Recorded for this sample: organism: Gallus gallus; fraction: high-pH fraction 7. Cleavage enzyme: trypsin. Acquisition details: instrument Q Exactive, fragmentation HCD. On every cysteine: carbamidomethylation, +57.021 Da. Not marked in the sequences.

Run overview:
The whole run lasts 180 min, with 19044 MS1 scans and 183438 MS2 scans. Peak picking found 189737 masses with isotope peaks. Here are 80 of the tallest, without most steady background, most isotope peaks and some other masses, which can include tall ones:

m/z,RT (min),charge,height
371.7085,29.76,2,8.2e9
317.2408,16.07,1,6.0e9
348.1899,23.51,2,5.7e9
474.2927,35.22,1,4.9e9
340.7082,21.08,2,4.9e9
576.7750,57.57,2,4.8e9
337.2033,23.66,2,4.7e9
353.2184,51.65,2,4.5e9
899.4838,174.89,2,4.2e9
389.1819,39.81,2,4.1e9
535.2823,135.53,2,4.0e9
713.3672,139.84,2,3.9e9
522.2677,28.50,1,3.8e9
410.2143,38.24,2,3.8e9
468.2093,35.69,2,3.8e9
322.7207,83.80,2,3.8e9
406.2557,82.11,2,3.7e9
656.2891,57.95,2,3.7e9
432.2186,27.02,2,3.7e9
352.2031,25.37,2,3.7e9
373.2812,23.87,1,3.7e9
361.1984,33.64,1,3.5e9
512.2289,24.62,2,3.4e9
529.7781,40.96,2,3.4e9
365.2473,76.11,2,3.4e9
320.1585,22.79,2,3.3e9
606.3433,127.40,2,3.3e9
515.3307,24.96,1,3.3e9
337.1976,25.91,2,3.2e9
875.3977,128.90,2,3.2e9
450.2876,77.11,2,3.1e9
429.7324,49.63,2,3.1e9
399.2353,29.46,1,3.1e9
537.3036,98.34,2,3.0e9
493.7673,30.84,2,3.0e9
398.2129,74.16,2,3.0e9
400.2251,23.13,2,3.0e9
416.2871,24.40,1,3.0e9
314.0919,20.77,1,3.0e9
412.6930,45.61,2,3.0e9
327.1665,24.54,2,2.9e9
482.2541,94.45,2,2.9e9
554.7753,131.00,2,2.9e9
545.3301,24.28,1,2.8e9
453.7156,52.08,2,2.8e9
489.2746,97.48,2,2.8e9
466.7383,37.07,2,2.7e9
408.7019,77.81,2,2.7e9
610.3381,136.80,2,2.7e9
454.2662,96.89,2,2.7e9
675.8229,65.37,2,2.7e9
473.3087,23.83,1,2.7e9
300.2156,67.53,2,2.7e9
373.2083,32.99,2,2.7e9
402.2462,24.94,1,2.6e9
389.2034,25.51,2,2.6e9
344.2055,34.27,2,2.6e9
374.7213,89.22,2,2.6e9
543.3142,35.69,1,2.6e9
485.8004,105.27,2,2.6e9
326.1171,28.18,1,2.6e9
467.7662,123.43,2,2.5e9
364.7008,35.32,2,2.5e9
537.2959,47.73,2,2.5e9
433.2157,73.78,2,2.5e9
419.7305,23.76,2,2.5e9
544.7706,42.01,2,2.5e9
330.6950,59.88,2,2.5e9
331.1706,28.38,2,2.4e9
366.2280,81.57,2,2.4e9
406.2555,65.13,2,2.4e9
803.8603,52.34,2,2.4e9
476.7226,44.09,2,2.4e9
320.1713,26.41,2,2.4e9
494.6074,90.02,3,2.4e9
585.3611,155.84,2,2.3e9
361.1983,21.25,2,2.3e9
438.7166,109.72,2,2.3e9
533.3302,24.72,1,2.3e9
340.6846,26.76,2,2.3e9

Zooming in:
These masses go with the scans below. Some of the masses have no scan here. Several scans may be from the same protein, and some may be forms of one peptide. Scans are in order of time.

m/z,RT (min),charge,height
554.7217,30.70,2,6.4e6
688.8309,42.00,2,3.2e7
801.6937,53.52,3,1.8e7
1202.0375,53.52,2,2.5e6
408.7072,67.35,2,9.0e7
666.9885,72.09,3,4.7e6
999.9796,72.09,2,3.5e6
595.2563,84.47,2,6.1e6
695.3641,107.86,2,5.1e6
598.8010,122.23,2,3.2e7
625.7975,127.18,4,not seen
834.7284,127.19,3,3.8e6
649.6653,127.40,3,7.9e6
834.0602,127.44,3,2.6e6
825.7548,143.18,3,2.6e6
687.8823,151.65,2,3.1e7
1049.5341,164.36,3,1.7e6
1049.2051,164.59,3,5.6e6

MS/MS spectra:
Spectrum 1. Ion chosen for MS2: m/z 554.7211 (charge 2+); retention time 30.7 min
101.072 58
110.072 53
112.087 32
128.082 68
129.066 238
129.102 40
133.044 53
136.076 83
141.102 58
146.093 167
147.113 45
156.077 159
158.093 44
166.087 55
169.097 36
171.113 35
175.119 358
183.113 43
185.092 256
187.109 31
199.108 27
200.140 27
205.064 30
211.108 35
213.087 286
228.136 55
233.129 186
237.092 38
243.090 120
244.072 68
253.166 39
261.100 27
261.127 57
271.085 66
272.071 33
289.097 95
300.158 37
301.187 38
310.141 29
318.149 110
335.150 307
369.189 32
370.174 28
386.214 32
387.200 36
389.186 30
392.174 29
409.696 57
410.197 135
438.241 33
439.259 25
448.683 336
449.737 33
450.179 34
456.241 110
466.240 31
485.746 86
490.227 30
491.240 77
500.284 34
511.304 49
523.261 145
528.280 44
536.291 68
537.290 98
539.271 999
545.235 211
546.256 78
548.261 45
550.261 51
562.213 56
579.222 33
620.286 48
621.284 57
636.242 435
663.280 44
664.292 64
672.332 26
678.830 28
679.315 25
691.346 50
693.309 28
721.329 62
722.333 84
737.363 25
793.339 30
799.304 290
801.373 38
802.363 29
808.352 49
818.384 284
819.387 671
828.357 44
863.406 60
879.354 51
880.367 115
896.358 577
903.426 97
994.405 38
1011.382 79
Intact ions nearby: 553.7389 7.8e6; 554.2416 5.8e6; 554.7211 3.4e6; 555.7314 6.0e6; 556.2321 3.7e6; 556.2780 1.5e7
Fragment assignments:
175.119: y1
335.150: y2
450.179: y3
579.222: y4
636.242: y5
799.304: y6
896.358: y7
448.683: y7²⁺
1011.382: y8
213.087: b2
310.141: b3
158.093: y1-NH3
185.092: a2
562.213: int(PYGED)
112.087: immonium R-NH3
133.044: immonium C(cam)
136.076: immonium Y
Likeliest peptide: PDPYGEDCR
ID confidence: firm
Other possibilities: none

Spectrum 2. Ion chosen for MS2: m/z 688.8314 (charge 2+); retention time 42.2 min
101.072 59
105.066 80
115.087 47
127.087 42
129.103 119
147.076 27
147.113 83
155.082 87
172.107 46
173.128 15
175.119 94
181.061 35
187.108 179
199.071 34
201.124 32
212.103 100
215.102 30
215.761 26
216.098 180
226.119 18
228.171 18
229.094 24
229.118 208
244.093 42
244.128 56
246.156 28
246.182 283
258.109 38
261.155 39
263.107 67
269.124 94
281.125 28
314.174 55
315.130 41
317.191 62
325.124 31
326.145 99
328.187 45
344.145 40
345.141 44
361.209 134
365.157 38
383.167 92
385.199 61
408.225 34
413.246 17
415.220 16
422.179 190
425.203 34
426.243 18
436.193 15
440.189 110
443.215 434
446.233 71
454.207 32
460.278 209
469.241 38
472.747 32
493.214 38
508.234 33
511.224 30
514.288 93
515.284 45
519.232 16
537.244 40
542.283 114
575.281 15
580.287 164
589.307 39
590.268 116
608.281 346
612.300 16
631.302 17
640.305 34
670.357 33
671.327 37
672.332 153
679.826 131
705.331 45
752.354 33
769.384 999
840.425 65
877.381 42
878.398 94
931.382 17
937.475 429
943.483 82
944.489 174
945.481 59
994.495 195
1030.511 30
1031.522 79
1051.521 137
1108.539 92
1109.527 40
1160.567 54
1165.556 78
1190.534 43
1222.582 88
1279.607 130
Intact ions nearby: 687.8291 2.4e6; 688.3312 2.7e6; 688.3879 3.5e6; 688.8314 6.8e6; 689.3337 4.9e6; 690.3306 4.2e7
Fragment assignments:
175.119: y1
246.156: y2
317.191: y3
446.233: y4
575.281: y5
672.332: y6
769.384: y7
840.425: y8
937.475: y9
469.241: y9²⁺
994.495: y10
1051.521: y11
1108.539: y12
1165.556: y13
1222.582: y14
1279.607: y15
640.305: y15²⁺
155.082: b2
212.103: b3
269.124: b4
326.145: b5
383.167: b6
440.189: b7
537.244: b8
608.281: b9
705.331: b10
752.354: y7-NH3
631.302: y15-H2O²⁺
365.157: b6-H2O
422.179: b7-H2O
519.232: b8-H2O
590.268: b9-H2O
127.087: a2
580.287: a9
679.826: p-H2O²⁺
226.119: int(GPA)
229.094: int(GGGG)
Likeliest peptide: PGGGGGGPAPPEEAAR
ID confidence: firm
Other possibilities: none

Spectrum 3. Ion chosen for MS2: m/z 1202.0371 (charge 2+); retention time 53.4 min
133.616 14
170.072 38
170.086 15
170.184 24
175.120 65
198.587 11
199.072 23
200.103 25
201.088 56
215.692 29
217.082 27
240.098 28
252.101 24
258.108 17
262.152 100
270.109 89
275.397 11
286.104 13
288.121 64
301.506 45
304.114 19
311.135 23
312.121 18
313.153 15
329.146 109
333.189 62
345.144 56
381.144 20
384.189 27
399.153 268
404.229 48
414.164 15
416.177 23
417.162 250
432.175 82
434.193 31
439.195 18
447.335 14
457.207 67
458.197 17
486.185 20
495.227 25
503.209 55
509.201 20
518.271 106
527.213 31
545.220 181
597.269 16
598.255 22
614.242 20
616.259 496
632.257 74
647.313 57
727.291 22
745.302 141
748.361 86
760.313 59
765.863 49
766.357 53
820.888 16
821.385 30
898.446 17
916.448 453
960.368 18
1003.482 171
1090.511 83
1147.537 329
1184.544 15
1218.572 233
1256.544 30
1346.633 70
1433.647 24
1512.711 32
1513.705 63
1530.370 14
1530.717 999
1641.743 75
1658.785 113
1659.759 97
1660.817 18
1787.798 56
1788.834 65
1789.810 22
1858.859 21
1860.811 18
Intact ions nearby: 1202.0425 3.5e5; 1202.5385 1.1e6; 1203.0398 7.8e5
Fragment assignments:
175.120: y1
262.152: y2
333.189: y3
404.229: y4
518.271: y5
647.313: y6
748.361: y7
916.448: y9
1003.482: y10
1090.511: y11
1147.537: y12
1218.572: y13
1346.633: y14
1530.717: y16
765.863: y16²⁺
1658.785: y17
1858.859: y19
201.088: b2
288.121: b3
417.162: b4
545.220: b5
616.259: b6
745.302: b7
1256.544: b12
898.446: y9-H2O
1512.711: y16-H2O
1513.705: y16-NH3
1641.743: y17-NH3
820.888: y17-H2O²⁺
821.385: y17-NH3²⁺
270.109: b3-H2O
399.153: b4-H2O
527.213: b5-H2O
598.255: b6-H2O
727.291: b7-H2O
199.072: int(SE-H2O)
200.103: int(QA)
217.082: int(SE)
240.098: int(EQ-H2O)
258.108: int(EQ)
286.104: int(SSE-H2O)
304.114: int(SSE)
311.135: int(EQA-H2O)
313.153: int(QPS)
329.146: int(EQA)
345.144: int(SEQ)
384.189: int(PSQA)
416.177: int(SEQA)
432.175: int(SSEQ)
457.207: int(QAEQ)
Likeliest peptide: [Acetyl]-ASSEQAEQPSQAGSSPATENAASR
ID confidence: firm
Other possibilities: none

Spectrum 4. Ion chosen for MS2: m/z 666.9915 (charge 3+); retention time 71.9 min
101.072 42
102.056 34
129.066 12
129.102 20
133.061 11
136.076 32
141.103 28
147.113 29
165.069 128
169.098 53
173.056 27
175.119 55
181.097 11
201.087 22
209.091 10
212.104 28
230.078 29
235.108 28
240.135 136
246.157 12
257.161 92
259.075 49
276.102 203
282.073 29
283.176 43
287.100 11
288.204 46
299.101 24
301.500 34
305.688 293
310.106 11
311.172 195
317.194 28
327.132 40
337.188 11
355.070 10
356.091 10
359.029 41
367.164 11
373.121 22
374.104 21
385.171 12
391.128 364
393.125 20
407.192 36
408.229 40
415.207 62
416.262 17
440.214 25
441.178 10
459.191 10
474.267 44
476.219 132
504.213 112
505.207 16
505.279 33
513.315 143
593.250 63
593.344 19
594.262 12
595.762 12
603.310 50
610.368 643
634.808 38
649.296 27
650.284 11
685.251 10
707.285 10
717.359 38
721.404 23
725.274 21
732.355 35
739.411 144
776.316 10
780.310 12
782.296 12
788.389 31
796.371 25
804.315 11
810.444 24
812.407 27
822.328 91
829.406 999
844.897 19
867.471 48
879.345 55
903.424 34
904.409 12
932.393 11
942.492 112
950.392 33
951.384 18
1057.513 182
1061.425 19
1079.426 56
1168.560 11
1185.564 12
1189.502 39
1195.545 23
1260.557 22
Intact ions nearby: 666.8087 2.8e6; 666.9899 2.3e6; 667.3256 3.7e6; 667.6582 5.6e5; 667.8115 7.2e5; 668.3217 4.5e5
Fragment assignments:
175.119: y1
246.157: y2
317.194: y3
416.262: y4
513.315: y5
257.161: y5²⁺
610.368: y6
305.688: y6²⁺
739.411: y7
810.444: y8
867.471: y9
796.371: y17²⁺
844.897: y18²⁺
169.098: b2
240.135: b3
311.172: b4
408.229: b5
505.279: b6
717.359: b8
788.389: b9
903.424: b10
1260.557: b15
593.344: y6-NH3
721.404: y7-H2O
141.103: a2
283.176: a4
230.078: int(DGG)
287.100: int(GGDG)
337.188: int(PAAP)
407.192: int(PPPD)
102.056: immonium E
Likeliest peptide: APAAPPPDADGGDGAEPPVAAR
ID confidence: firm
Other possibilities: none

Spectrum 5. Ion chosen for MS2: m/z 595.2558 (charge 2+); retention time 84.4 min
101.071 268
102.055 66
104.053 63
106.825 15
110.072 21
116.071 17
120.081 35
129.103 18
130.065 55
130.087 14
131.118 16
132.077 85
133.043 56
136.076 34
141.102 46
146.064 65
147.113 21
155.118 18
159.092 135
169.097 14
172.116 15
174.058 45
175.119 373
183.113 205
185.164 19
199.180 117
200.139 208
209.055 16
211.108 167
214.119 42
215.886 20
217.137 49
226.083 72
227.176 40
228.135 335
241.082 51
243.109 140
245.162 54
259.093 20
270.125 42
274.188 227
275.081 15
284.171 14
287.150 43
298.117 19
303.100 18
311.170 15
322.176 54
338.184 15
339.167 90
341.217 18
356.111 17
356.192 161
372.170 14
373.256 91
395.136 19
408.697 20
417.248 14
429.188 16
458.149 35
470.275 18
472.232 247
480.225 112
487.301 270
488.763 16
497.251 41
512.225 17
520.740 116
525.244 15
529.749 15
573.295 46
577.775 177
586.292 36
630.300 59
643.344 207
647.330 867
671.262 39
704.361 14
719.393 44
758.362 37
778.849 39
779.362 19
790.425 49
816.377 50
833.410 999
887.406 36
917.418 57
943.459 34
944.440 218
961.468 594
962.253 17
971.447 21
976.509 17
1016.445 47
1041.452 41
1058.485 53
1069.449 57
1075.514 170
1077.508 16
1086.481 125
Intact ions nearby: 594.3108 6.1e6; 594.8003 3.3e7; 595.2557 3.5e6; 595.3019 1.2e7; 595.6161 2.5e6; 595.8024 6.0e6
Fragment assignments:
175.119: y1
417.248: y3
643.344: y5
322.176: y5²⁺
758.362: y6
887.406: y7
1016.445: y8
174.058: b1
303.100: b2
146.064: a1
102.055: immonium E
104.053: immonium M
Likeliest peptide: [Acetyl]-MEEDPELER
ID confidence: good
Other possibilities: none
Likely interfering peptide: LNQWCNVVR, charge 2, m/z 594.80; its peaks: b2 228.135, y2 274.188, b3 356.192, y3 373.256, y4 487.301, y5 647.330, y6 833.410, y7 961.468, y8 1075.514

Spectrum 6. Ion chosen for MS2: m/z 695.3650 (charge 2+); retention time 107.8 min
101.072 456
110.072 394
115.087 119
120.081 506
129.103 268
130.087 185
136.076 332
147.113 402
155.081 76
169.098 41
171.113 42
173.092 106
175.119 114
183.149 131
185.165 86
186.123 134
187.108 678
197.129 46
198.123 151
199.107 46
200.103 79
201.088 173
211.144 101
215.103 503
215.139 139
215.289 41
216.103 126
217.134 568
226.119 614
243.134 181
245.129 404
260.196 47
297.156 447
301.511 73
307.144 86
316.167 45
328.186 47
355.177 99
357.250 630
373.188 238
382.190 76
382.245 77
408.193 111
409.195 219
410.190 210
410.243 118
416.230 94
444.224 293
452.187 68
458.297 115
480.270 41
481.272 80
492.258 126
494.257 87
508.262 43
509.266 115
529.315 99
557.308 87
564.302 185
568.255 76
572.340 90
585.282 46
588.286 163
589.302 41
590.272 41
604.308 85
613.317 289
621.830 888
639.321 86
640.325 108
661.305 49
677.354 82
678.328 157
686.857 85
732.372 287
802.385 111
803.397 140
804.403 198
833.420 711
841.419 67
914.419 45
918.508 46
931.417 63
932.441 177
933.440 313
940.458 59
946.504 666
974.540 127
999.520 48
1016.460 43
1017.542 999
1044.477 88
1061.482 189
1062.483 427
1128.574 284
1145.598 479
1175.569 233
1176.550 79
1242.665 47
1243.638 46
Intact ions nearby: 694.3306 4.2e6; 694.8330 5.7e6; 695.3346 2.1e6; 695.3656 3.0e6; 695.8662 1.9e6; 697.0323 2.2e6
Fragment assignments:
147.113: y1
260.196: y2
357.250: y3
458.297: y4
572.340: y5
732.372: y6
833.420: y7
946.504: y8
1017.542: y9
1145.598: y10
621.830: y11²⁺
245.129: b2
373.188: b3
444.224: b4
557.308: b5
129.103: y1-H2O
130.087: y1-NH3
1128.574: y10-NH3
564.302: y10-H2O²⁺
613.317: y11-NH3²⁺
355.177: b3-H2O
914.419: b8-H2O
1016.460: b9-NH3
217.134: a2
416.230: a4
529.315: a5
686.857: p-NH3²⁺
171.113: int(TP-CO)
183.149: int(PL-CO)
197.129: int(LT-H2O)
198.123: int(PQ-CO)
199.107: int(TP)
200.103: int(QA)
211.144: int(PL)
215.139: int(LT)
226.119: int(PQ)
297.156: int(PQA)
410.243: int(PQAL)
101.072: immonium Q
120.081: immonium F
Likeliest peptide: FPQALTCNTPLK
ID confidence: firm
Other possibilities: none

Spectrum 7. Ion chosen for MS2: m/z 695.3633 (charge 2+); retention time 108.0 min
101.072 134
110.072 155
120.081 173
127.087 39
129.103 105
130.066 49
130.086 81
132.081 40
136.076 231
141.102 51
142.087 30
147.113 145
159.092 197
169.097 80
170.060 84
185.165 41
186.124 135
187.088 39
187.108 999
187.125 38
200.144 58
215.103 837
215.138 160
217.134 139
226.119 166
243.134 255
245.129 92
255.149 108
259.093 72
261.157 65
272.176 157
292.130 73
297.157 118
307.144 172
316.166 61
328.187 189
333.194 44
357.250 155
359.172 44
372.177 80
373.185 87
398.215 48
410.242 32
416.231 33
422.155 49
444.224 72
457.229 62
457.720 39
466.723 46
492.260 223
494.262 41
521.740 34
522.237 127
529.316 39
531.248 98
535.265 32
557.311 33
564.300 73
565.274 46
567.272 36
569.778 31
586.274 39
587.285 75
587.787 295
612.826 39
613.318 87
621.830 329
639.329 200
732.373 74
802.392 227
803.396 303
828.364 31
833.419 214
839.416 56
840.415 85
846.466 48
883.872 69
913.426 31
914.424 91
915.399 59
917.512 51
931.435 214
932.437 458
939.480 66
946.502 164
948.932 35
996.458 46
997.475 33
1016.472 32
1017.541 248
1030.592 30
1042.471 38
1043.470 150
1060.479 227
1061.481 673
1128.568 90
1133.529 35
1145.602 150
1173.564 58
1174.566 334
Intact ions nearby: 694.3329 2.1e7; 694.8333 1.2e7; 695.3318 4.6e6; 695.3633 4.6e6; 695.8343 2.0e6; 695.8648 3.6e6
The same precursor as scan 6 and at about the same time. The peaks in common include that scan's y1, y3, y6, y7, y8, y9, y10 and y11²⁺.
Fragment assignments:
147.113: y1
357.250: y3
732.373: y6
833.419: y7
946.502: y8
1017.541: y9
1145.602: y10
621.830: y11²⁺
245.129: b2
373.185: b3
444.224: b4
557.311: b5
932.437: b8
129.103: y1-H2O
130.086: y1-NH3
1128.568: y10-NH3
564.300: y10-H2O²⁺
612.826: y11-H2O²⁺
613.318: y11-NH3²⁺
914.424: b8-H2O
915.399: b8-NH3
217.134: a2
416.231: a4
529.316: a5
297.157: int(PQA)
410.242: int(PQAL)
101.072: immonium Q
120.081: immonium F
Likeliest peptide: FPQALTCNTPLK
ID confidence: firm
Other possibilities: none

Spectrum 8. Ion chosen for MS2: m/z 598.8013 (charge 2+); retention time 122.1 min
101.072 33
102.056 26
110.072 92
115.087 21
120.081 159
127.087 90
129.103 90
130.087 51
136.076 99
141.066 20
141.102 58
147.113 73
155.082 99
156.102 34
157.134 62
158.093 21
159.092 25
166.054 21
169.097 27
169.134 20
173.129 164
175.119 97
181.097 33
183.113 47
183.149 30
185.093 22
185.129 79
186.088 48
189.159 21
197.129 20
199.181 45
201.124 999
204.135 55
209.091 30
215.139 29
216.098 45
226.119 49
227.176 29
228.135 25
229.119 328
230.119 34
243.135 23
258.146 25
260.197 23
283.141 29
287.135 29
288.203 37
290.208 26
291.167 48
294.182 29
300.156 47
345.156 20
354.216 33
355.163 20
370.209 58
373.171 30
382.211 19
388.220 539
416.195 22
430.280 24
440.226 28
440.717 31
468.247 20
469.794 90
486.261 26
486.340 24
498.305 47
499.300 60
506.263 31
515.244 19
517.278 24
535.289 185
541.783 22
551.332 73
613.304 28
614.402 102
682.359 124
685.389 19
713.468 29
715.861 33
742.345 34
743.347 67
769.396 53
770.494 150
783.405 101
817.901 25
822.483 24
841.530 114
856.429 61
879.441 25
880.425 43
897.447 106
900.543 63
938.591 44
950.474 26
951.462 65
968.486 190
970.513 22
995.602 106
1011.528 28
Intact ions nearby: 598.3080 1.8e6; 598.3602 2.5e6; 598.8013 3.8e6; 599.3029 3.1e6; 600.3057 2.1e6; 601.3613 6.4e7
Fragment assignments:
147.113: y1
204.135: y2
291.167: y3
388.220: y4
535.289: y5
682.359: y6
783.405: y7
897.447: y8
968.486: y9
229.119: b2
300.156: b3
515.244: b5
129.103: y1-H2O
130.087: y1-NH3
370.209: y4-H2O
517.278: y5-H2O
879.441: y8-H2O
880.425: y8-NH3
440.226: y8-H2O²⁺
440.717: y8-NH3²⁺
950.474: y9-H2O
951.462: y9-NH3
201.124: a2
157.134: int(IA-CO)
158.093: int(AN-CO)
185.093: int(PS)
185.129: int(IA)
186.088: int(AN)
216.098: int(NT)
287.135: int(ANT)
120.081: immonium F
Likeliest peptide: DIANTFFPSGK
ID confidence: firm
Other possibilities: none

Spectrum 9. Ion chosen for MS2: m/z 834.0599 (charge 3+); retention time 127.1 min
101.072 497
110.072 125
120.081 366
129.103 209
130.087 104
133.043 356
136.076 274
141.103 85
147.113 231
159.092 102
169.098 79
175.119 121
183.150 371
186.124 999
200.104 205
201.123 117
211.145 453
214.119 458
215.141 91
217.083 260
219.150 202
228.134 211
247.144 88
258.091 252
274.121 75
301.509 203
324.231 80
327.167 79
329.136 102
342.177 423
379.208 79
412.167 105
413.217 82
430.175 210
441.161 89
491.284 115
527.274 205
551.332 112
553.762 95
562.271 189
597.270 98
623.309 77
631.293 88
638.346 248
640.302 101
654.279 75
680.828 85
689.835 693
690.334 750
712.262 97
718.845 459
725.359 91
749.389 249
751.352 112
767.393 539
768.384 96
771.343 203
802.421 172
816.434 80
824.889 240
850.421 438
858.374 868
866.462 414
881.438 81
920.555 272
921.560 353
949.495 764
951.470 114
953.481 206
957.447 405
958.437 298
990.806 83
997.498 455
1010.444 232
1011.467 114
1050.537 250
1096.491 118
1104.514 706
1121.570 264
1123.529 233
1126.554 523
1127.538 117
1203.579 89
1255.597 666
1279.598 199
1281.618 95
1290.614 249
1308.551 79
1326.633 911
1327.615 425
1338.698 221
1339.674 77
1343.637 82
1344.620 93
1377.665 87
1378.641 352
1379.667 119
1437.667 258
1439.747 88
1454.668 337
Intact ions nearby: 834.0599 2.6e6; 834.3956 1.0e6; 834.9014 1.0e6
Fragment assignments:
147.113: y1
527.274: y4
771.343: y6
858.374: y7
957.447: y8
1104.514: y9
1203.579: y10
1290.614: y11
1377.665: y12
751.352: b7
850.421: b8
1010.444: b9
1123.529: b10
562.271: b10²⁺
129.103: y1-H2O
130.087: y1-NH3
553.762: b10-NH3²⁺
597.270: b11-NH3²⁺
1279.598: b12-H2O
640.302: b12-H2O²⁺
1378.641: b13-H2O
689.835: b13-H2O²⁺
690.334: b13-NH3²⁺
110.072: immonium H
120.081: immonium F
133.043: immonium C(cam)
159.092: immonium W
Likeliest peptide: GNLTHNNVCLSSVFVSEDGHWK
ID confidence: firm
Other possibilities: none

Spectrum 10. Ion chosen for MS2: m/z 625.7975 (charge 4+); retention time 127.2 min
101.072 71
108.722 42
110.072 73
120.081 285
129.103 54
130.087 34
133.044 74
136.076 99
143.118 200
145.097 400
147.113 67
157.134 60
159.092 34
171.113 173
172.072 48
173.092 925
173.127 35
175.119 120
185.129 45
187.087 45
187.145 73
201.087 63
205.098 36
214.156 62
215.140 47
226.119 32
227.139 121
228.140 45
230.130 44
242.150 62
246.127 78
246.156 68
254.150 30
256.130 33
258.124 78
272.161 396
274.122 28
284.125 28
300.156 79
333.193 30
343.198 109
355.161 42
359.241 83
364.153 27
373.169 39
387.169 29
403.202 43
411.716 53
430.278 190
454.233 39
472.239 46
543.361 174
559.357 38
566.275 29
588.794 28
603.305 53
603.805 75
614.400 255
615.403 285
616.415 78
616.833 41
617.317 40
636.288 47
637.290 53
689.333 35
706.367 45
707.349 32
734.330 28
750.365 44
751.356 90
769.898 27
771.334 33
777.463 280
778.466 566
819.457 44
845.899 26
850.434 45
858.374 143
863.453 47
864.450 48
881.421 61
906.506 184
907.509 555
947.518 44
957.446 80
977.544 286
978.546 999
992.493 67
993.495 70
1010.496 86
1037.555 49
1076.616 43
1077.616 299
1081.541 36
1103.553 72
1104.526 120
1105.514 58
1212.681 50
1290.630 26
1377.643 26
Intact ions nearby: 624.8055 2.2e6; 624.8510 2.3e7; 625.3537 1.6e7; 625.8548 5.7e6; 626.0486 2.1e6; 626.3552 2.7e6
The same neutral mass as scan 9, at another charge and at about the same time. Recurring here: scan 9's b7, y1, y6, y7, y8, y9, y11 and y12.
Fragment assignments:
147.113: y1
333.193: y2
771.334: y6
858.374: y7
957.446: y8
1104.526: y9
1290.630: y11
1377.643: y12
689.333: y12²⁺
172.072: b2
751.356: b7
129.103: y1-H2O
130.087: y1-NH3
637.290: y11-NH3²⁺
734.330: b7-NH3
1105.514: b10-H2O
110.072: immonium H
120.081: immonium F
133.044: immonium C(cam)
159.092: immonium W
Likeliest peptide: GNLTHNNVCLSSVFVSEDGHWK
ID confidence: good
Other possibilities: none

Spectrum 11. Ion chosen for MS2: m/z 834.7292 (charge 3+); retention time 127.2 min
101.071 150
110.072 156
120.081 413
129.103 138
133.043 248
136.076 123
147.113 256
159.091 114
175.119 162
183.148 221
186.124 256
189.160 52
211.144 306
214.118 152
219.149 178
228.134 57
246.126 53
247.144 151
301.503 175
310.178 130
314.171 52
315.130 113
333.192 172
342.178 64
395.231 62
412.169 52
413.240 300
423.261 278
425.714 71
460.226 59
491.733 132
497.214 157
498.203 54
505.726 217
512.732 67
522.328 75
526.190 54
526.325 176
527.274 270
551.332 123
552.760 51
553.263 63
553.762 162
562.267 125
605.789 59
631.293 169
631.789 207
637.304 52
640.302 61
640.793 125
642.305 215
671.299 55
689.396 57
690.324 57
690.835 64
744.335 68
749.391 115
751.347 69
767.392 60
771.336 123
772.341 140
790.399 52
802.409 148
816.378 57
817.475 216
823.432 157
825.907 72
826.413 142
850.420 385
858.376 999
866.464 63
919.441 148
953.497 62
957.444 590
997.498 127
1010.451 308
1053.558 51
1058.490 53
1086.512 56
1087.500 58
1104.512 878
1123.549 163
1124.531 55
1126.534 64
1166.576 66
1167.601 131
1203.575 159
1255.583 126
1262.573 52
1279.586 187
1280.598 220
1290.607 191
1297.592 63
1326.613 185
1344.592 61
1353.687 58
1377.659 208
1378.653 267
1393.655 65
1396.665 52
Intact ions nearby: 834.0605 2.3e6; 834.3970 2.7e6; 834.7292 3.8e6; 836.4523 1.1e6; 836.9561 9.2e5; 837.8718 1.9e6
Fragment assignments:
147.113: y1
333.192: y2
527.274: y4
642.305: y5
771.336: y6
858.376: y7
957.444: y8
1104.512: y9
552.760: y9²⁺
1203.575: y10
1290.607: y11
1377.659: y12
637.304: b6
751.347: b7
850.420: b8
425.714: b8²⁺
1010.451: b9
505.726: b9²⁺
1123.549: b10
562.267: b10²⁺
605.789: b11²⁺
1297.592: b12
1396.665: b13
129.103: y1-H2O
1086.512: y9-H2O
1087.500: y9-NH3
497.214: b9-NH3²⁺
553.263: b10-H2O²⁺
553.762: b10-NH3²⁺
1279.586: b12-H2O
640.302: b12-H2O²⁺
640.793: b12-NH3²⁺
1378.653: b13-H2O
690.324: b13-NH3²⁺
186.124: int(NV-CO)
214.118: int(NV)
219.149: int(VF-CO)
228.134: int(NL)
247.144: int(VF)
460.226: int(VCLS)
110.072: immonium H
120.081: immonium F
133.043: immonium C(cam)
159.091: immonium W
772.341: y6 M+1
1280.598: b12-H2O M+1
Likeliest peptide: GNLTHNNVCLSSVFVSEDGHWK as its M+2 isotope
ID confidence: firm
Other possibilities: none

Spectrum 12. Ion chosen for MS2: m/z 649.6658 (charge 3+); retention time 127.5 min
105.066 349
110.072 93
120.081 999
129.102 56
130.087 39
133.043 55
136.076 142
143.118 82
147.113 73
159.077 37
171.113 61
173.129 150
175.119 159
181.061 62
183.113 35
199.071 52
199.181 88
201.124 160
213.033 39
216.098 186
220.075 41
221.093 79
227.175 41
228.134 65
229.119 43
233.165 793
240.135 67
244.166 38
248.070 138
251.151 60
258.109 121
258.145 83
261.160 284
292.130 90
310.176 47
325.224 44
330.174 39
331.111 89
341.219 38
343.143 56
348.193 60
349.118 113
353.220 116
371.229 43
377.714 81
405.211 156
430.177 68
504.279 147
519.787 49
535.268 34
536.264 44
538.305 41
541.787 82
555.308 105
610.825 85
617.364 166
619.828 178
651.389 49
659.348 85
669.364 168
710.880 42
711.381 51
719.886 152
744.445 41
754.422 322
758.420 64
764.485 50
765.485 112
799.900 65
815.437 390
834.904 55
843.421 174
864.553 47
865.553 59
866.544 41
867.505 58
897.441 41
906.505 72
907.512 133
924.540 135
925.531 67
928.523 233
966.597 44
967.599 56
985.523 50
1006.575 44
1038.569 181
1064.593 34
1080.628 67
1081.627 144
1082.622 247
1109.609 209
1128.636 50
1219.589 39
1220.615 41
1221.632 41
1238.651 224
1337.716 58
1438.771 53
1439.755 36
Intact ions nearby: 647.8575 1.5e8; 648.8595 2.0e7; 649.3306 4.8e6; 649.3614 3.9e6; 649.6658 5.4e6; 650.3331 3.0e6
Fragment assignments:
175.119: y1
405.211: y3
504.279: y4
617.364: y5
754.422: y6
377.714: y6²⁺
867.505: y7
1038.569: y9
519.787: y9²⁺
1109.609: y10
555.308: y10²⁺
1238.651: y11
619.828: y11²⁺
1337.716: y12
669.364: y12²⁺
1438.771: y13
719.886: y13²⁺
799.900: y14²⁺
843.421: y15²⁺
261.160: b2
348.193: b3
907.512: y8-NH3
1221.632: y11-NH3
610.825: y11-H2O²⁺
710.880: y13-H2O²⁺
711.381: y13-NH3²⁺
834.904: y15-NH3²⁺
233.165: a2
143.118: int(GI-CO)
171.113: int(GI)
173.129: int(LS-CO)
183.113: int(LS-H2O)
201.124: int(LS)
220.075: int(SC-CO)
229.119: int(VE)
248.070: int(SC)
251.151: int(IH)
349.118: int(SCT)
110.072: immonium H
120.081: immonium F
133.043: immonium C(cam)
Likeliest peptide: FLSCTVEANGIHLVTER as its M+1 isotope
ID confidence: firm
Other possibilities: none

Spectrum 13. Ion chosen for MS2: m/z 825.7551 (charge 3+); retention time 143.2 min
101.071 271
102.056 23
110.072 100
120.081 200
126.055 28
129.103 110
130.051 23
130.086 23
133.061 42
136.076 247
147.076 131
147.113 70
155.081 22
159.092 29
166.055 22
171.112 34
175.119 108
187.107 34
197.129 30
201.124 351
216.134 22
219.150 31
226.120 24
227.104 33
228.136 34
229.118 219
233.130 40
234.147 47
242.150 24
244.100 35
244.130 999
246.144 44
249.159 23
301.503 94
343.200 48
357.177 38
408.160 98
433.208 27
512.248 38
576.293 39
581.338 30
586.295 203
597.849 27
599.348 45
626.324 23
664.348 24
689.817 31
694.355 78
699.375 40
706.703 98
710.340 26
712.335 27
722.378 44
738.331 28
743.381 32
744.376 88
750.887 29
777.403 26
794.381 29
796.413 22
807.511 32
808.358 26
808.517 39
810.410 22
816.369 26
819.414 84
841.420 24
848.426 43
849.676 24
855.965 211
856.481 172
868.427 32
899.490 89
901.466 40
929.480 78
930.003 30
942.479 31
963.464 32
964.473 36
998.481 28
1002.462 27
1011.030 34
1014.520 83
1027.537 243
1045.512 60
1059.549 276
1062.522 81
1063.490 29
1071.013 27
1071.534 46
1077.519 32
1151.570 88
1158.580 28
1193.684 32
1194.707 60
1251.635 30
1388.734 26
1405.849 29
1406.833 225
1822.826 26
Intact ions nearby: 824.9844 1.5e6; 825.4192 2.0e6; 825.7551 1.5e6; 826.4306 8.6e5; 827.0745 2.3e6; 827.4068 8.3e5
Fragment assignments:
175.119: y1
586.295: y5
699.375: y6
899.490: y8
1014.520: y9
1151.570: y10
576.293: y10²⁺
694.355: y12²⁺
750.887: y13²⁺
855.965: y15²⁺
929.480: y16²⁺
1011.030: y17²⁺
1059.549: y18²⁺
229.118: b2
357.177: b3
1027.537: y18-CH4SO²⁺
201.124: a2
819.414: p-H2O³⁺
408.160: int(PYM[Oxidation])
101.071: immonium Q
110.072: immonium H
136.076: immonium Y
Likeliest peptide: DLQPYM[Oxidation]PILHVHDSLIPAQDR as its M+1 isotope
ID confidence: firm
Other possibilities: none

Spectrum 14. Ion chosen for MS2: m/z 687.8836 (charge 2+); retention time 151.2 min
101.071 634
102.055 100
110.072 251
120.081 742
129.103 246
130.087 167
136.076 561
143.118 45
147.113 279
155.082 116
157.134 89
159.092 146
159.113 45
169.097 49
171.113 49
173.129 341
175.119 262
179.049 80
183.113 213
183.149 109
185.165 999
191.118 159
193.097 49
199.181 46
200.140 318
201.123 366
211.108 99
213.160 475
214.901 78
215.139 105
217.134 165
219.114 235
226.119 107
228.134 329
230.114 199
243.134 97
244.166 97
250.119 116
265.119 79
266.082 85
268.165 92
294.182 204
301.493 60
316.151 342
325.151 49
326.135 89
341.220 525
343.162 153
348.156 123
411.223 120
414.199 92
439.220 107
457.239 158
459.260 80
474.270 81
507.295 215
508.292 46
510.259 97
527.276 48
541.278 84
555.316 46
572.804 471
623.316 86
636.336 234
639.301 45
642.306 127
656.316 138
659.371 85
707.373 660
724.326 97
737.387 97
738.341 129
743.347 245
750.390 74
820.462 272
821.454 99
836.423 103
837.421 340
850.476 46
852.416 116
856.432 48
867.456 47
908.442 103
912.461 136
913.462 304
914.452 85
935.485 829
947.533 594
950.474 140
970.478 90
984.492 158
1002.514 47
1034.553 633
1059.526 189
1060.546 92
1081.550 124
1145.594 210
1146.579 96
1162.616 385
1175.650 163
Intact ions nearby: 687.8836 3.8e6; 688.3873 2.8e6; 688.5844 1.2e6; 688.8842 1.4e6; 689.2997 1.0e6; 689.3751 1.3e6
Fragment assignments:
147.113: y1
294.182: y2
507.295: y4
636.336: y5
707.373: y6
820.462: y7
935.485: y8
1034.553: y9
1162.616: y10
213.160: b2
341.220: b3
555.316: b5
129.103: y1-H2O
130.087: y1-NH3
1145.594: y10-NH3
572.804: y10-H2O²⁺
850.476: b8-H2O
185.165: a2
343.162: int(QVD)
414.199: int(AENV)
101.071: immonium Q
102.055: immonium E
120.081: immonium F
Likeliest peptide: LVQVDIAENVFK
ID confidence: firm
Other possibilities: none

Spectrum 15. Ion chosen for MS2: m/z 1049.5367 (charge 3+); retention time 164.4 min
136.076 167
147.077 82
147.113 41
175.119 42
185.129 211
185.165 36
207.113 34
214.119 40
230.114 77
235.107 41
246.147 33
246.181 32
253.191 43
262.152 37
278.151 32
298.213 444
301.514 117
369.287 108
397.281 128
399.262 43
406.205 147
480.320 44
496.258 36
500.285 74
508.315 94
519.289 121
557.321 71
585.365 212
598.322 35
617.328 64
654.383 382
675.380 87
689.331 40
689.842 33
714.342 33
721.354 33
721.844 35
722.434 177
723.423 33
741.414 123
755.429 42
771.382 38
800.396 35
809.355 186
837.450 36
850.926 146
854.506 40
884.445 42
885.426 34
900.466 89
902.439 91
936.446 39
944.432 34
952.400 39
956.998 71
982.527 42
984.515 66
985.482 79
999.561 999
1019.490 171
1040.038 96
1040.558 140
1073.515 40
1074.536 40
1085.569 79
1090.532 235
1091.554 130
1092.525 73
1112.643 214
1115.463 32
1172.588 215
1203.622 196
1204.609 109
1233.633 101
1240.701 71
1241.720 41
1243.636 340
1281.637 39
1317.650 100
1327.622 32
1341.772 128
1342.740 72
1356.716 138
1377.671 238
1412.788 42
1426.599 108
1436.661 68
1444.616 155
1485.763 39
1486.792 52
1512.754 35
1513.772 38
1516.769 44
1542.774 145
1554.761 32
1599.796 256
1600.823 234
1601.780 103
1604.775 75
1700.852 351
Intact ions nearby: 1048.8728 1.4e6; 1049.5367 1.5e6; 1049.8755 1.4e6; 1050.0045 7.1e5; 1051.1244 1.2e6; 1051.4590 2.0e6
Fragment assignments:
175.119: y1
262.152: y2
406.205: y4
519.289: y5
675.380: y7
999.561: y10
500.285: y10²⁺
1112.643: y11
1240.701: y12
1412.788: y14
809.355: b7
1019.490: b9
1090.532: b10
1203.622: b11
1317.650: b12
1604.775: b15
902.439: b17²⁺
1485.763: b29²⁺
982.527: y10-NH3
298.213: int(LAL)
Likeliest peptide: HSVQQDNPLALNTGEQATQLPLNGVLGSSR as its M+2 isotope
ID confidence: good
Other possibilities: HSVQQDNPLALNTGEQ[Deamidated]ATQLPLNGVLGSSR as its M+1 isotope, speculative

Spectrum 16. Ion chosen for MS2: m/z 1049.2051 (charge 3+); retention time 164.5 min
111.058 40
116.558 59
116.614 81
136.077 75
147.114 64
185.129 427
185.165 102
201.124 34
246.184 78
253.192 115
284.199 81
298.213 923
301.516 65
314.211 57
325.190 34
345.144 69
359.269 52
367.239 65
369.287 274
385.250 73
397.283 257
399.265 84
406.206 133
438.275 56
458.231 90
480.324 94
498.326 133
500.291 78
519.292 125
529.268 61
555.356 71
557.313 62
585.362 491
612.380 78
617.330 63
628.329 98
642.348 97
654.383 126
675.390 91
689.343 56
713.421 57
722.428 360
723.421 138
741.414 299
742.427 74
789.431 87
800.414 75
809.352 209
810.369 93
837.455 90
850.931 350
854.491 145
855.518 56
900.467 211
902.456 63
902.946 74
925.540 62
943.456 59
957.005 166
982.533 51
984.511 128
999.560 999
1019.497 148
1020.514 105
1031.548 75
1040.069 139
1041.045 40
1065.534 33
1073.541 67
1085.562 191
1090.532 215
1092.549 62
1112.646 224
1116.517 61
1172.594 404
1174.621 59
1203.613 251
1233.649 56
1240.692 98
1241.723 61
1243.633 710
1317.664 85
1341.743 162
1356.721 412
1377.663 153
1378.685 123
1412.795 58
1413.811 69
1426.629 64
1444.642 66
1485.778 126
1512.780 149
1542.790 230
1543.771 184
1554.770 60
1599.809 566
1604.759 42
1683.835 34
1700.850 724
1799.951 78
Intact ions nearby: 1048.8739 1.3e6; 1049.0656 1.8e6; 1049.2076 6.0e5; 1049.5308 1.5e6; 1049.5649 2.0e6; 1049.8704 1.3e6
Fragment assignments:
406.206: y4
519.292: y5
675.390: y7
789.431: y8
999.560: y10
500.291: y10²⁺
1112.646: y11
1240.692: y12
1341.743: y13
1412.795: y14
809.352: b7
1019.497: b9
1090.532: b10
1203.613: b11
1317.664: b12
1604.759: b15
1073.541: b20²⁺
1485.778: b29²⁺
982.533: y10-NH3
298.213: int(LAL)
325.190: int(NPL)
438.275: int(LPLN)
Likeliest peptide: HSVQQDNPLALNTGEQATQLPLNGVLGSSR as its M+1 isotope
ID confidence: firm
Other possibilities: none

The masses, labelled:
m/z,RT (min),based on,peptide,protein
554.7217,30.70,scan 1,PDPYGEDCR,ASAH1
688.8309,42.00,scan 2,PGGGGGGPAPPEEAAR,LEMD3
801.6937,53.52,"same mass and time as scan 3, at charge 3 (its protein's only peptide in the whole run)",[Acetyl]-ASSEQAEQPSQAGSSPATENAASR,PEX14 (rests on one peptide)
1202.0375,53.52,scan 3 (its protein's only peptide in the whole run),[Acetyl]-ASSEQAEQPSQAGSSPATENAASR,PEX14 (rests on one peptide)
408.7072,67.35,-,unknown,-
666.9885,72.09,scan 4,APAAPPPDADGGDGAEPPVAAR,LEMD3
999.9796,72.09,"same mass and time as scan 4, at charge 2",APAAPPPDADGGDGAEPPVAAR,LEMD3
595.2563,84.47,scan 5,[Acetyl]-MEEDPELER,DNA-directed RNA polymerases I and III subunit RPAC2 (A0A1D5PH57)
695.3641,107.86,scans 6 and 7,FPQALTCNTPLK,LEMD3
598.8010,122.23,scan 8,DIANTFFPSGK,ASAH1
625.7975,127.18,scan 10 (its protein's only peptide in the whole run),GNLTHNNVCLSSVFVSEDGHWK,SCYL3 (rests on one peptide)
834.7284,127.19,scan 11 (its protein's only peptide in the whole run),GNLTHNNVCLSSVFVSEDGHWK as its M+2 isotope,SCYL3 (rests on one peptide)
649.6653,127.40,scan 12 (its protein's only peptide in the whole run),FLSCTVEANGIHLVTER as its M+1 isotope,SCYL3 (rests on one peptide)
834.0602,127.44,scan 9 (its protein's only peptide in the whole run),GNLTHNNVCLSSVFVSEDGHWK,SCYL3 (rests on one peptide)
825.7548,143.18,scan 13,DLQPYM[Oxidation]PILHVHDSLIPAQDR as its M+1 isotope,LEMD3
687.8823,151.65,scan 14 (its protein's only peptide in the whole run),LVQVDIAENVFK,NDUFAF5 (rests on one peptide)
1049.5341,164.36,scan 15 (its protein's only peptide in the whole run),HSVQQDNPLALNTGEQATQLPLNGVLGSSR as its M+2 isotope,SCYL3 (rests on one peptide)
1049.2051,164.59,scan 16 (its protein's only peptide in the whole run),HSVQQDNPLALNTGEQATQLPLNGVLGSSR as its M+1 isotope,SCYL3 (rests on one peptide)

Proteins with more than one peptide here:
- Scans 1 and 8: 2 peptides of Acid ceramidase (ASAH1, R4GH41). These scans cover residues 24-32 and 82-92 of its 395 residues.
- Scans 2, 4, 6, 7 and 13: 4 peptides of Inner nuclear membrane protein Man1 (LEMD3, A0A8V0YHI1). These scans cover residues 143-158, 336-357, 678-698 and 864-875 of its 900 residues.
- Scans 9, 10, 11, 12, 15 and 16: 3 peptides of SCY1 like pseudokinase 3 (SCYL3, A0A8V0YV48). These scans cover residues 68-84, 118-139 and 474-503 of its 746 residues.